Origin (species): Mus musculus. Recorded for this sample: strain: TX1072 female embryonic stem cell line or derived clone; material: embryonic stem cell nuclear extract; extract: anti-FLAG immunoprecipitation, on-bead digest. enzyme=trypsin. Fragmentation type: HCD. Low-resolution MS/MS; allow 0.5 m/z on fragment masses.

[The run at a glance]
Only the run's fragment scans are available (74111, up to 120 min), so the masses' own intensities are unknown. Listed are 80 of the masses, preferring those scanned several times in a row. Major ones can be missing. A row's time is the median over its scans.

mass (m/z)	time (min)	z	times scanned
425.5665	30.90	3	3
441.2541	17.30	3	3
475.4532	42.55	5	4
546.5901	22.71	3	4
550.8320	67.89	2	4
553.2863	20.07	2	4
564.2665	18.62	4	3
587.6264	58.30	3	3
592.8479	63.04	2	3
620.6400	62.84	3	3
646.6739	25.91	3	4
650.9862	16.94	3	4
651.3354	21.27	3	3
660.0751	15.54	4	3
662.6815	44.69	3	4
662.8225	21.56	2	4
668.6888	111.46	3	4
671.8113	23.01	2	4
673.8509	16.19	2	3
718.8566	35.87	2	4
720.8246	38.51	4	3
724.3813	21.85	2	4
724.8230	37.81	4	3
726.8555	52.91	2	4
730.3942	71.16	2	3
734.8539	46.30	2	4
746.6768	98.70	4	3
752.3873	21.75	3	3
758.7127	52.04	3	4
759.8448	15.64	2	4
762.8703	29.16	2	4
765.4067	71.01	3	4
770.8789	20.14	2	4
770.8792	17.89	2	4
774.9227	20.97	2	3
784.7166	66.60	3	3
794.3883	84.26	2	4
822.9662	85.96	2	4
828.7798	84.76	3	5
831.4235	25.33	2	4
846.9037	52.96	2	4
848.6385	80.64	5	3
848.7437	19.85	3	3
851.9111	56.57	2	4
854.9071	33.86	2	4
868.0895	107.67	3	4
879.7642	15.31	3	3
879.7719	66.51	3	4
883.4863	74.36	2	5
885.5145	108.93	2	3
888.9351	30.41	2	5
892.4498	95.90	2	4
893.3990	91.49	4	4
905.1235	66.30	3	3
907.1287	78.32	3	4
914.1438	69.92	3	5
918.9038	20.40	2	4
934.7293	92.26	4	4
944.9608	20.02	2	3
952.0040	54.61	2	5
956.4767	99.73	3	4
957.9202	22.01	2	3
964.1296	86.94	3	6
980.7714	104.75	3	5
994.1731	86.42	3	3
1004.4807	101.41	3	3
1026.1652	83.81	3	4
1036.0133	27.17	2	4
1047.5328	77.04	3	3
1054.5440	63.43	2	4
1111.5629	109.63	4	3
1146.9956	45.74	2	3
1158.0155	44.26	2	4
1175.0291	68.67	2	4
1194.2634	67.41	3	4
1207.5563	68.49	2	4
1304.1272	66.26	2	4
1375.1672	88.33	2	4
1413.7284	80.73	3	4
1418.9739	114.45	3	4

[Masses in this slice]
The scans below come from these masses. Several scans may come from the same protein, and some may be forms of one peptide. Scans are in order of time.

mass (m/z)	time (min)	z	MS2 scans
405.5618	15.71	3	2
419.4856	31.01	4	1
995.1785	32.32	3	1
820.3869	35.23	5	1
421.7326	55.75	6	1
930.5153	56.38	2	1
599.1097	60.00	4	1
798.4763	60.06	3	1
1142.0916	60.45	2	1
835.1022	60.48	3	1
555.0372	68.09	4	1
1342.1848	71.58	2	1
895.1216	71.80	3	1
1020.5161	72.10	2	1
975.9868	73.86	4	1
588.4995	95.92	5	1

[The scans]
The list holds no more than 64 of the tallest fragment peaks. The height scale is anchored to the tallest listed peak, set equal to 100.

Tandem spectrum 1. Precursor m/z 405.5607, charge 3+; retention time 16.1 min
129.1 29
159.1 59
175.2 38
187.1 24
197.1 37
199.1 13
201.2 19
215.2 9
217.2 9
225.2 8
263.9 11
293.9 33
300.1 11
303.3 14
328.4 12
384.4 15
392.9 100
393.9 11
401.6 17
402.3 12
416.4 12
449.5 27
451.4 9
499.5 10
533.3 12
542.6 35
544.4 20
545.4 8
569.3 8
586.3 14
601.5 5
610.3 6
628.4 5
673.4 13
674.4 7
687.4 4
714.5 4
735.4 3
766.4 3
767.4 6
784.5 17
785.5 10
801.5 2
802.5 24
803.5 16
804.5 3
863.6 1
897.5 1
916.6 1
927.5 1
Plausible peptides: {"MSVLPTPASRR": 0.99}
Source protein: G2 and S phase-expressed protein 1 (Gtse1, Q8R080)
Ions assigned:
175.2 y(1)
586.3 y(5)
293.9 y(5)^2
687.4 y(6)
784.5 y(7)
392.9 y(7)^2
897.5 y(8)
449.5 y(8)^2
542.6 y(10)^2
569.3 y(5)-NH3
766.4 y(7)-H2O
767.4 y(7)-NH3
533.3 y(10)-H2O^2
201.2 b(2)-H2O
300.1 b(3)-H2O or y(8)^3
785.5 y(7) M+1

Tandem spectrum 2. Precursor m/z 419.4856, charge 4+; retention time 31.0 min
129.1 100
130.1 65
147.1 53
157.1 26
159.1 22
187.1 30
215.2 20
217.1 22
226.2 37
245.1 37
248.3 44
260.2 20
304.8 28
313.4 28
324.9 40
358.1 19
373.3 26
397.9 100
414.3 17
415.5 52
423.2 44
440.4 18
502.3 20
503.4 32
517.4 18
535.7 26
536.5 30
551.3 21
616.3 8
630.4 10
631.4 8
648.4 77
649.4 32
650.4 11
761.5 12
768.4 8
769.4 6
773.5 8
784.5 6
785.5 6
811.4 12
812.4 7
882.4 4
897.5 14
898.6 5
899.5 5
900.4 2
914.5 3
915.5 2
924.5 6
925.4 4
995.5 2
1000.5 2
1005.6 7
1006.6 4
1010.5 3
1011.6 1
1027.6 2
Plausible peptides: {"ELRLQRDDFEILK": 0.85}
Source protein: Serine/threonine-protein kinase MRCK gamma (Cdc42bpg, Q80UW5)
Ions assigned:
147.1 y(1)
260.2 y(2)
373.3 y(3)
187.1 y(3)^2
502.3 y(4)
649.4 y(5)
440.4 y(7)^2
773.5 y(12)^2
304.8 b(7)^3
129.1 y(1)-H2O
215.2 a(2)
650.4 y(5) M+1

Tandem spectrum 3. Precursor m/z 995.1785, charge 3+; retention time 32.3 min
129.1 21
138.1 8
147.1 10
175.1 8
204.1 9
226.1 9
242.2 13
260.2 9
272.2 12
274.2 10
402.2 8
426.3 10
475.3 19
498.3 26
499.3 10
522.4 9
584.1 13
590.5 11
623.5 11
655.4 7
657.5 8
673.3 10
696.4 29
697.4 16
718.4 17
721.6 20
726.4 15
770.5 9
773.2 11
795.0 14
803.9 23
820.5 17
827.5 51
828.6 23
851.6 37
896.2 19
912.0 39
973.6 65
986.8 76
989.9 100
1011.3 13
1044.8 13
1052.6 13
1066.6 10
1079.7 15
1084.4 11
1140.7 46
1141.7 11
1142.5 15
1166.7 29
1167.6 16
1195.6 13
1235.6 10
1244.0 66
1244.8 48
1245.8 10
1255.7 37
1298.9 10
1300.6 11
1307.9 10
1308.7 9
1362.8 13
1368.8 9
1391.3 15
Plausible peptides: {"REVAQAATPQNPVNQGKETFVQDSQLK": 0.99}
Source protein: G2 and S phase-expressed protein 1 (Gtse1, Q8R080)
Ions assigned:
147.1 y(1)
260.2 y(2)
475.3 y(4)
590.5 y(5)
718.4 y(6)
1300.6 y(24)^2
655.4 b(6)
726.4 b(7)
827.5 b(8)
1052.6 b(10)
1166.7 b(11)
1084.4 b(20)^2
1298.9 b(24)^2
242.2 y(2)-H2O
129.1 a(1) or y(1)-H2O
584.1 b(11)^2 or b(5)
1362.8 b(13) or b(25)^2
828.6 b(8) M+1
1167.6 b(11) M+1

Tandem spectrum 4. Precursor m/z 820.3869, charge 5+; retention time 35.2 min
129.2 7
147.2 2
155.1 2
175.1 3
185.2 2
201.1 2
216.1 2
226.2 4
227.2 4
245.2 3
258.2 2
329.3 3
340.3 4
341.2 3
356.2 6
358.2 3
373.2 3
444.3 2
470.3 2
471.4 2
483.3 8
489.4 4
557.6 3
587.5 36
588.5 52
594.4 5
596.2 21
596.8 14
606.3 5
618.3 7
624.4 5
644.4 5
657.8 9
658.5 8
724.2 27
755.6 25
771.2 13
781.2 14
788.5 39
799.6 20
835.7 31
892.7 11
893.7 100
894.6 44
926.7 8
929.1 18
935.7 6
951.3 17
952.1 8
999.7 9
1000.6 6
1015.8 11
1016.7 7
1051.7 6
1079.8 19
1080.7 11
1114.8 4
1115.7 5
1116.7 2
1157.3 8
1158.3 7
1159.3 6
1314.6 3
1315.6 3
Plausible peptides: {"ADKDVDAGRGEEAPEELSAGAEDPGANPQEDVQRPPAPGR": 0.99}
Source protein: ATP-dependent RNA helicase DDX51 (Ddx51, Q6P9R1)
Ions assigned:
175.1 y(1)
329.3 y(3)
594.4 y(6)
489.4 y(9)^2
724.2 y(13)^2
781.2 y(14)^2
893.7 y(17)^2
951.3 y(18)^2
1015.8 y(19)^2
1079.8 y(21)^2
929.1 y(27)^3
644.4 b(6)
358.2 b(7)^2
1314.6 b(13)
657.8 b(13)^2
771.2 b(15)^2
835.7 b(16)^2
935.7 b(18)^2
999.7 b(20)^2
1157.3 b(23)^2
1315.6 b(13) M+1

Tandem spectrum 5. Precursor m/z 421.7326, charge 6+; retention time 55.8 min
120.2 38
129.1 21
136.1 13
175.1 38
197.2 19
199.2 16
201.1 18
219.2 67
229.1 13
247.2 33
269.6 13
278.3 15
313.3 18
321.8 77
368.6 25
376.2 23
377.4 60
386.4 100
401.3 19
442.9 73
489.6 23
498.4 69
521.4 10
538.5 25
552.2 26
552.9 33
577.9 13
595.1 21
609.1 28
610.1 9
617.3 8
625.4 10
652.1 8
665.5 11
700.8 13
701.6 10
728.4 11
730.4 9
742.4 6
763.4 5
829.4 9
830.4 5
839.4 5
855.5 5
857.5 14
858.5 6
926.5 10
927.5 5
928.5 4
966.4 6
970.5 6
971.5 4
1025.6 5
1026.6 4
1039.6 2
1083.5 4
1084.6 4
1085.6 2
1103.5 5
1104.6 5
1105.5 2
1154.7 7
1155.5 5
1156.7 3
Plausible peptides: {"FVEVYKEAHLLALQIESHSRR": 0.99}
Source protein: G2 and S phase-expressed protein 1 (Gtse1, Q8R080)
Ions assigned:
175.1 y(1)
278.3 y(4)^2
321.8 y(5)^2
386.4 y(6)^2
442.9 y(7)^2
247.2 b(2)
376.2 b(3)
966.4 b(8)
1103.5 b(9)
552.2 b(9)^2
609.1 b(10)^2
665.5 b(11)^2
700.8 b(12)^2
401.3 y(3)-NH3
625.4 y(5)-NH3
229.1 b(2)-H2O
219.2 a(2)
120.2 immonium F
136.1 immonium Y
1104.6 b(9) M+1

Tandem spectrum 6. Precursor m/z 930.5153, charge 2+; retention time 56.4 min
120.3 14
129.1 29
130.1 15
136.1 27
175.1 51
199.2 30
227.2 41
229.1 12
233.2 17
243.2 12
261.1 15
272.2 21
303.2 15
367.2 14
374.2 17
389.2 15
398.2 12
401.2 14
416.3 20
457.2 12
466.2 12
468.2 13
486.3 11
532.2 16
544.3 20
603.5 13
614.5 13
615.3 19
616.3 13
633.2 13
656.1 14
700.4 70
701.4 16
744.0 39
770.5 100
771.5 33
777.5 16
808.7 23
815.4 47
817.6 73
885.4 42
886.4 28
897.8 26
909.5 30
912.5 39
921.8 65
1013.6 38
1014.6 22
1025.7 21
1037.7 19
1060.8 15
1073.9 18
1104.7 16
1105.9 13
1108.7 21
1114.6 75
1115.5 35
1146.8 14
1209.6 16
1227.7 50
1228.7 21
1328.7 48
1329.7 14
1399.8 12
Plausible peptides: {"LLFSATLTQDPEKLQR": 0.99}
Source protein: ATP-dependent RNA helicase DDX51 (Ddx51, Q6P9R1)
Ions assigned:
175.1 y(1)
303.2 y(2)
416.3 y(3)
544.3 y(4)
770.5 y(6)
885.4 y(7)
1013.6 y(8)
1114.6 y(9)
1227.7 y(10)
614.5 y(10)^2
1328.7 y(11)
1399.8 y(12)
700.4 y(12)^2
744.0 y(13)^2
817.6 y(14)^2
227.2 b(2)
374.2 b(3)
532.2 b(5)
398.2 y(3)-H2O
615.3 b(6)-H2O
199.2 a(2)
921.8 precursor-H2O^2
771.5 y(6) M+1
886.4 y(7) M+1
1014.6 y(8) M+1
1115.5 y(9) M+1
1228.7 y(10) M+1
1329.7 y(11) M+1

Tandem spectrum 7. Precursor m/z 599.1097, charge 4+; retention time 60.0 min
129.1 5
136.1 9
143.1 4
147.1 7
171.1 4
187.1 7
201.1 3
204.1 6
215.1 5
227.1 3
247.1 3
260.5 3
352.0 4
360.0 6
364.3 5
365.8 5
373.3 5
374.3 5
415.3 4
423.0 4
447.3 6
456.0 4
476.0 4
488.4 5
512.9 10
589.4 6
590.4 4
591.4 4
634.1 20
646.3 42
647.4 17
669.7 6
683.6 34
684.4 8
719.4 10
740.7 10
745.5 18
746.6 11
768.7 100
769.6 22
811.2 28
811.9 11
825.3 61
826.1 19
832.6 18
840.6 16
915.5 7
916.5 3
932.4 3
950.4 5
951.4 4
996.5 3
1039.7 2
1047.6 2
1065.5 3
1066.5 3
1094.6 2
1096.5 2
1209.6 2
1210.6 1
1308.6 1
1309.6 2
Plausible peptides: {"LHRLPIPRPGEVLGLVGTNGIGK": 0.99}
Source protein: ATP-binding cassette sub-family E member 1 (Abce1, P61222)
Ions assigned:
147.1 y(1)
204.1 y(2)
488.4 y(5)
646.3 y(7)
745.5 y(8)
373.3 y(8)^2
915.5 y(10)
832.6 y(17)^2
365.8 b(6)^2
634.1 b(11)^2
683.6 b(12)^2
768.7 b(14)^2
512.9 b(14)^3
825.3 b(15)^2
129.1 y(1)-H2O
187.1 y(2)-NH3
840.6 y(9)-H2O
647.4 y(7) M+1
746.6 y(8) M+1
916.5 y(10) M+1

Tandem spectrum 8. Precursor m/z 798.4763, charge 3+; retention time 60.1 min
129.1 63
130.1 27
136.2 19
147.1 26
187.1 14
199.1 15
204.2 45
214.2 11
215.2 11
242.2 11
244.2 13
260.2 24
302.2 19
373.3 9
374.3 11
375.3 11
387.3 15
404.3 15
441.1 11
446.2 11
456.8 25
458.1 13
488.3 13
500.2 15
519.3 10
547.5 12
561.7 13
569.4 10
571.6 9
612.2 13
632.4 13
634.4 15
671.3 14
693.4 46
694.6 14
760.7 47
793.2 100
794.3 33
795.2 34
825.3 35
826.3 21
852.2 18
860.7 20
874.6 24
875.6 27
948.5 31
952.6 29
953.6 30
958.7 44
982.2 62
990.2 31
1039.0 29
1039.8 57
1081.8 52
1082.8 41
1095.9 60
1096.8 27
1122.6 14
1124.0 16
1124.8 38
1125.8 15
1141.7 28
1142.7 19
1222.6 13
Same neutral mass as scan 7, in a different charge state and at about the same time. Recurring here: that scan's b(15)^2, y(1), y(2), y(5) and y(8)^2.
Plausible peptides: {"LHRLPIPRPGEVLGLVGTNGIGK": 0.90}
Source protein: ATP-binding cassette sub-family E member 1 (Abce1, P61222)
Ions assigned:
147.1 y(1)
204.2 y(2)
374.3 y(4)
488.3 y(5)
373.3 y(8)^2
569.4 b(10)^2
825.3 b(15)^2
874.6 b(16)^2
953.6 b(18)^2
693.4 b(20)^3
1095.9 b(21)^2
129.1 y(1)-H2O
187.1 y(2)-NH3

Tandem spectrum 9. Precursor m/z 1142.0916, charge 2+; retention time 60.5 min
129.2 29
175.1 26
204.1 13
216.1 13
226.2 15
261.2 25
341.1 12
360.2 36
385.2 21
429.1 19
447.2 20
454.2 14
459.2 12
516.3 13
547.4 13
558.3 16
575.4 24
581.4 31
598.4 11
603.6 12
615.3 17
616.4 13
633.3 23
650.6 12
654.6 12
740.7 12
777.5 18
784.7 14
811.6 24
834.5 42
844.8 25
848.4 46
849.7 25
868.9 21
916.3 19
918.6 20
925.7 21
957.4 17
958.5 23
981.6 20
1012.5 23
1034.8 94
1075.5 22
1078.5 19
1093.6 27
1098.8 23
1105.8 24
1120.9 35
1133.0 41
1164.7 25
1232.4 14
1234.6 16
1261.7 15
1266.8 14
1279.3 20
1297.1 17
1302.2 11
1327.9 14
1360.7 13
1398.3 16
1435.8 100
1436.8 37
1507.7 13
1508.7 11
Plausible peptides: {"SKPYVSWPSSGGSEPGVPVPLR": 0.90}
Source protein: Serine/threonine-protein kinase MRCK beta (Cdc42bpb, Q7TT50)
Ions assigned:
175.1 y(1)
385.2 y(3)
581.4 y(5)
834.5 y(8)
1164.7 y(12)
1435.8 y(15)
811.6 y(16)^2
1034.8 y(20)^2
1098.8 y(21)^2
216.1 b(2)
575.4 b(5)
848.4 b(7)
1234.6 y(13)-NH3
459.2 b(4)-NH3
558.3 b(5)-NH3
547.4 a(5)
1133.0 precursor-H2O^2
1436.8 y(15) M+1

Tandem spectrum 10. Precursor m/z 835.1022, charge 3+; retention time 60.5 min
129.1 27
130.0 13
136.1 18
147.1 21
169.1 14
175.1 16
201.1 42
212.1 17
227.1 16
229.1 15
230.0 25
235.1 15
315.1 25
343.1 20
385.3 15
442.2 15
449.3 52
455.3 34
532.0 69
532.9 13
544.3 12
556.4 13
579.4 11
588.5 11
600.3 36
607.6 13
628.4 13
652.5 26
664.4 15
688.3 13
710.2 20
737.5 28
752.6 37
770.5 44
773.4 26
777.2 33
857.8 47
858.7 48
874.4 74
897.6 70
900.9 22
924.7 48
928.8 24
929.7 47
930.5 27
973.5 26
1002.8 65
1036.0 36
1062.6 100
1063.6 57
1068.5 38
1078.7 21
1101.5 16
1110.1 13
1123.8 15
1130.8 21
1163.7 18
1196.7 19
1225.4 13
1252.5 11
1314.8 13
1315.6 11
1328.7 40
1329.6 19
Plausible peptides: {"KSVTEDLTPIEDIPEVHPDLQK": 0.90}
Source protein: ATP-dependent RNA helicase DDX51 (Ddx51, Q6P9R1)
Ions assigned:
147.1 y(1)
600.3 y(5)
737.5 y(6)
1062.6 y(9)
532.0 y(9)^2
588.5 y(10)^2
544.3 y(14)^3
315.1 b(3)
773.4 b(7)
874.4 b(8)
607.6 b(11)^2
1328.7 b(12)
129.1 y(1)-H2O
1063.6 y(9) M+1
1329.6 b(12) M+1

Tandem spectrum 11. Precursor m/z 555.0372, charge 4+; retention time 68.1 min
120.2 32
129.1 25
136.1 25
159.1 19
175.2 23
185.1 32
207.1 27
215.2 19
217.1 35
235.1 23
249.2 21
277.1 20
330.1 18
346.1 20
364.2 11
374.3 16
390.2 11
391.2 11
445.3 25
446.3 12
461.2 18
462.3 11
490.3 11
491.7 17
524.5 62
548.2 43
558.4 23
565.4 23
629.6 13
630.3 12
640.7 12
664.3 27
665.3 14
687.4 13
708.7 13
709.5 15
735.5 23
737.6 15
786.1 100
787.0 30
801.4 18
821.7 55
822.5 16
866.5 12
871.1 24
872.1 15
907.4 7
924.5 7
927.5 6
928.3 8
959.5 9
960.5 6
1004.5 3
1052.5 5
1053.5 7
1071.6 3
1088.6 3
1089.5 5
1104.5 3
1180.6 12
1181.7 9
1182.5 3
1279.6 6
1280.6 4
Plausible peptides: {"FSELVAPGHVQWMAVFKDR": 0.99}
Source protein: Serine/threonine-protein kinase MRCK beta (Cdc42bpb, Q7TT50)
Ions assigned:
175.2 y(1)
565.4 y(4)
664.3 y(5)
735.5 y(6)
866.5 y(7)
1052.5 y(8)
1180.6 y(9)
1279.6 y(10)
640.7 y(10)^2
737.6 y(12)^2
786.1 y(13)^2
524.5 y(13)^3
821.7 y(14)^2
548.2 y(14)^3
871.1 y(15)^2
927.5 y(16)^2
235.1 b(2)
364.2 b(3)
801.4 b(8)
217.1 b(2)-H2O
346.1 b(3)-H2O
558.4 b(5)-H2O
207.1 a(2)
120.2 immonium F
159.1 immonium W
665.3 y(5) M+1
1181.7 y(9) M+1
1280.6 y(10) M+1

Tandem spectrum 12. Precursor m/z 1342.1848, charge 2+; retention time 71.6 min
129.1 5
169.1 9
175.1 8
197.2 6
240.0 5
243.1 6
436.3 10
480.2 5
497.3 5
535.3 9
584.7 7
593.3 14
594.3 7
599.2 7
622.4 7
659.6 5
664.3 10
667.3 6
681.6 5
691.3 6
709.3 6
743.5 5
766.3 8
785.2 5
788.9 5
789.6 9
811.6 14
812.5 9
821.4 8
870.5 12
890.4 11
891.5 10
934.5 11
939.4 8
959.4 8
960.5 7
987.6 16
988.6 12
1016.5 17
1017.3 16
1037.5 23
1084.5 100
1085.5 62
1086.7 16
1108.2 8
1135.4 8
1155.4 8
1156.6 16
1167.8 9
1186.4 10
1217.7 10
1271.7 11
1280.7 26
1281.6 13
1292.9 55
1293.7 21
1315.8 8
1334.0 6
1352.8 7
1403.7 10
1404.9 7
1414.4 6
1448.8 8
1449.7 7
Plausible peptides: {"VPPLQSSGPACPTPAPVPPPEAPSSFR": 0.99}
Source protein: Proline-, glutamic acid- and leucine-rich protein 1 (Pelp1, Q9DBD5)
Ions assigned:
175.1 y(1)
593.3 y(5)
664.3 y(6)
890.4 y(8)
987.6 y(9)
1084.5 y(10)
1280.7 y(12)
1448.8 y(14)
1292.9 y(26)^2
197.2 b(2)
535.3 b(5)
622.4 b(6)
709.3 b(7)
766.3 b(8)
934.5 b(10)
1037.5 b(11)
1403.7 b(15)
691.3 b(7)-H2O
1217.7 b(13)-H2O
1315.8 b(14)-NH3
169.1 a(2)
681.6 a(7)
594.3 y(5) M+1
988.6 y(9) M+1
1085.5 y(10) M+1
1281.6 y(12) M+1
1404.9 b(15) M+1
1449.7 y(14) M+1

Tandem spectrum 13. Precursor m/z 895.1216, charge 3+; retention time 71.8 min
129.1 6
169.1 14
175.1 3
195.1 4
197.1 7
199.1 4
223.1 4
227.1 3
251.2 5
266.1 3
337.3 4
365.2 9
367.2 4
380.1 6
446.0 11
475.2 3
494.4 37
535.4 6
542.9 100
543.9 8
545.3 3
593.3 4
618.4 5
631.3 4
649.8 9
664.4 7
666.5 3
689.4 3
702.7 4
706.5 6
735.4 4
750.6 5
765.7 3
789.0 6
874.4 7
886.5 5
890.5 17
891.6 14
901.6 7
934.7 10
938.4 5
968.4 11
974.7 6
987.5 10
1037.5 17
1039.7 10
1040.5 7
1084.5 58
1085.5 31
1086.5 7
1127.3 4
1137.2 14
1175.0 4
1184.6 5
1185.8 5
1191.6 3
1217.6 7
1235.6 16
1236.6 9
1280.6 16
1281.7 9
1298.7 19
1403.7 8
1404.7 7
The same neutral mass as scan 12, in a different charge state and at about the same time. The peaks in common include that scan's b(15), y(1), y(5), y(6), y(8), y(9), y(10) and y(12).
Plausible peptides: {"VPPLQSSGPACPTPAPVPPPEAPSSFR": 0.90}
Source protein: Proline-, glutamic acid- and leucine-rich protein 1 (Pelp1, Q9DBD5)
Ions assigned:
175.1 y(1)
593.3 y(5)
664.4 y(6)
890.5 y(8)
446.0 y(8)^2
987.5 y(9)
494.4 y(9)^2
1084.5 y(10)
542.9 y(10)^2
1280.6 y(12)
197.1 b(2)
535.4 b(5)
934.7 b(10)
1037.5 b(11)
1235.6 b(13)
618.4 b(13)^2
1403.7 b(15)
1217.6 b(13)-H2O
169.1 a(2)
266.1 a(3)
1085.5 y(10) M+1
1236.6 b(13) M+1
1281.7 y(12) M+1
1404.7 b(15) M+1

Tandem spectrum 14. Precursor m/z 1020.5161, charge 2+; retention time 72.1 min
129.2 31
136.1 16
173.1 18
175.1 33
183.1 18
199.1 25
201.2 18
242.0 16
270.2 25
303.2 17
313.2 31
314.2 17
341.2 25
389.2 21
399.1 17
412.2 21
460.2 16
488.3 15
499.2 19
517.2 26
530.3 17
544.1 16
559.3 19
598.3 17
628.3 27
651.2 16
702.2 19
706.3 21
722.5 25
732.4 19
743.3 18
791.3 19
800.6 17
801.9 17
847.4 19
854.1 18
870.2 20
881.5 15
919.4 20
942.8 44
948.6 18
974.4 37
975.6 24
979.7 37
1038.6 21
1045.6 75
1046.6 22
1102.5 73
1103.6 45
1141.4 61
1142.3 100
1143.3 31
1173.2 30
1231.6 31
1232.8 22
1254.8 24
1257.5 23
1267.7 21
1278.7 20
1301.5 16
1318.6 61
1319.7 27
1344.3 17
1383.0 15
Plausible peptides: {"VVAAAFYSEGPTGSCALLQR": 0.99}
Source protein: ATP-dependent RNA helicase DDX51 (Ddx51, Q6P9R1)
Ions assigned:
175.1 y(1)
303.2 y(2)
847.4 y(8)
948.6 y(9)
1045.6 y(10)
1102.5 y(11)
1231.6 y(12)
1318.6 y(13)
199.1 b(2)
270.2 b(3)
341.2 b(4)
412.2 b(5)
559.3 b(6)
722.5 b(7)
399.1 y(3)-NH3
791.3 b(8)-H2O
313.2 a(4)
136.1 immonium Y
1046.6 y(10) M+1
1103.6 y(11) M+1
1319.7 y(13) M+1

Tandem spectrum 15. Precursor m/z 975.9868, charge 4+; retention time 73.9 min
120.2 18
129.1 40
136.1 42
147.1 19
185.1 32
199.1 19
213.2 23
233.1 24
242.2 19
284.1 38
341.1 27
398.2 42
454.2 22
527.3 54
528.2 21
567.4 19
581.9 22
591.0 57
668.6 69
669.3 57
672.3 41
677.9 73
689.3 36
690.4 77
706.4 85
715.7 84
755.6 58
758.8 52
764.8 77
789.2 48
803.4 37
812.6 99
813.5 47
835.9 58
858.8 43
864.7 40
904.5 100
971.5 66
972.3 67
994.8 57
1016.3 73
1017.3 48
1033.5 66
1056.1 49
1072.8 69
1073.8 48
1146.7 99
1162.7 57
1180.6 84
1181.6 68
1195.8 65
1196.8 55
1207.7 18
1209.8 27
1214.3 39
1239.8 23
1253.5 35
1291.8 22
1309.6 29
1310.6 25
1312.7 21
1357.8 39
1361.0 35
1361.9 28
Plausible peptides: {"FLHENQLTHTDLKPENILFVNSEFETLYNEHK as its M+1 isotope": 0.50, "FLHENQLTHTDLKPEN(deam)ILFVNSEFETLYNEHK": 0.15, "FLHEN(deam)QLTHTDLKPENILFVNSEFETLYNEHK": 0.05, "FLHENQ(deam)LTHTDLKPENILFVNSEFETLYNEHK": 0.05}
Source protein: Dual specificity protein kinase CLK3 (Clk3, O35492), if the peptide is right
Ions assigned, assuming the first:
147.1 y(1)
284.1 y(2)
690.4 y(5)
803.4 y(6)
904.5 y(7)
1033.5 y(8)
1180.6 y(9)
591.0 y(9)^2
1309.6 y(10)
1214.3 y(30)^3
398.2 b(3)
1016.3 b(17)^2
677.9 b(17)^3
1072.8 b(18)^2
715.7 b(18)^3
1195.8 b(20)^2
864.7 b(22)^3
1361.0 b(23)^2
129.1 y(1)-H2O
233.1 a(2)
527.3 y(4) or b(4)
971.5 precursor-H2O^4
120.2 immonium F
136.1 immonium Y
1181.6 y(9) M+1
1310.6 y(10) M+1

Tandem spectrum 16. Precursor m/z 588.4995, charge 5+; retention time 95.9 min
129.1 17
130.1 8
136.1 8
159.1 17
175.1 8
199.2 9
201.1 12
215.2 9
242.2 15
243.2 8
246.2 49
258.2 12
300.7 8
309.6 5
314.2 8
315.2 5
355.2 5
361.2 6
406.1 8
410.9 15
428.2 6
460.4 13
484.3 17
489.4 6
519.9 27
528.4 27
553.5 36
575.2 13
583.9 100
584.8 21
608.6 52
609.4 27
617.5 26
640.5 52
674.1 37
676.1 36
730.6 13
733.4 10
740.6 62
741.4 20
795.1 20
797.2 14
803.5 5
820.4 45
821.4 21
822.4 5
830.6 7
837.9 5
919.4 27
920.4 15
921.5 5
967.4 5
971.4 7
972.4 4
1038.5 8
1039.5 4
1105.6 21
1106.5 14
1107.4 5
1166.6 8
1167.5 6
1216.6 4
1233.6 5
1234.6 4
Plausible peptides: {"KESVAHWEAQIAEIIQWVSDEKDAR": 0.99}
Source protein: Serine/threonine-protein kinase MRCK beta (Cdc42bpb, Q7TT50)
Ions assigned:
175.1 y(1)
246.2 y(2)
361.2 y(3)
489.4 y(4)
309.6 y(5)^2
733.4 y(6)
820.4 y(7)
919.4 y(8)
460.4 y(8)^2
1105.6 y(9)
553.5 y(9)^2
1233.6 y(10)
617.5 y(10)^2
730.6 y(12)^2
795.1 y(13)^2
830.6 y(14)^2
258.2 b(2)
967.4 b(8)
484.3 b(8)^2
1038.5 b(9)
519.9 b(9)^2
1166.6 b(10)
583.9 b(10)^2
640.5 b(11)^2
676.1 b(12)^2
740.6 b(13)^2
797.2 b(14)^2
803.5 y(7)-NH3
410.9 y(7)^2 or b(7)-H2O^2
674.1 y(11)^2 or b(17)^3
159.1 immonium W
821.4 y(7) M+1
920.4 y(8) M+1
1039.5 b(9) M+1
1106.5 y(9) M+1
1167.5 b(10) M+1
1234.6 y(10) M+1

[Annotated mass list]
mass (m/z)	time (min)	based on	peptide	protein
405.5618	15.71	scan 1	MSVLPTPASRR	Gtse1
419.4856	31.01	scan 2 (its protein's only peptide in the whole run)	ELRLQRDDFEILK	Cdc42bpg (rests on one peptide)
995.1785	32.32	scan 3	REVAQAATPQNPVNQGKETFVQDSQLK	Gtse1
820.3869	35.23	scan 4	ADKDVDAGRGEEAPEELSAGAEDPGANPQEDVQRPPAPGR	Ddx51
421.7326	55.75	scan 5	FVEVYKEAHLLALQIESHSRR	Gtse1
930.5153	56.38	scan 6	LLFSATLTQDPEKLQR	Ddx51
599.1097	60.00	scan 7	LHRLPIPRPGEVLGLVGTNGIGK	Abce1
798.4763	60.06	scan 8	LHRLPIPRPGEVLGLVGTNGIGK	Abce1
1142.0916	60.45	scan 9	SKPYVSWPSSGGSEPGVPVPLR	Cdc42bpb
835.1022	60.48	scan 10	KSVTEDLTPIEDIPEVHPDLQK	Ddx51
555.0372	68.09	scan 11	FSELVAPGHVQWMAVFKDR	Cdc42bpb
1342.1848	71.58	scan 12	VPPLQSSGPACPTPAPVPPPEAPSSFR	Pelp1
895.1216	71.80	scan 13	VPPLQSSGPACPTPAPVPPPEAPSSFR	Pelp1
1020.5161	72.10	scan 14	VVAAAFYSEGPTGSCALLQR	Ddx51
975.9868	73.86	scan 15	FLHENQLTHTDLKPENILFVNSEFETLYNEHK as its M+1 isotope (uncertain)	Clk3, if the peptide is right
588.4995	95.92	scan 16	KESVAHWEAQIAEIIQWVSDEKDAR	Cdc42bpb

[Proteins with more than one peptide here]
- Scans 1, 3 and 5: 3 peptides of G2 and S phase-expressed protein 1 (Gtse1, Q8R080). These scans cover residues 80-126 and 513-523 of its 741 residues.
- Scans 4, 6, 10 and 14: 4 peptides of ATP-dependent RNA helicase DDX51 (Ddx51, Q6P9R1). These scans cover residues 94-133, 162-183, 360-379 and 400-415 of its 639 residues.
- Scans 9, 11 and 16: 3 peptides of Serine/threonine-protein kinase MRCK beta (Cdc42bpb, Q7TT50). These scans cover residues 808-832, 1369-1387 and 1637-1658 of its 1713 residues.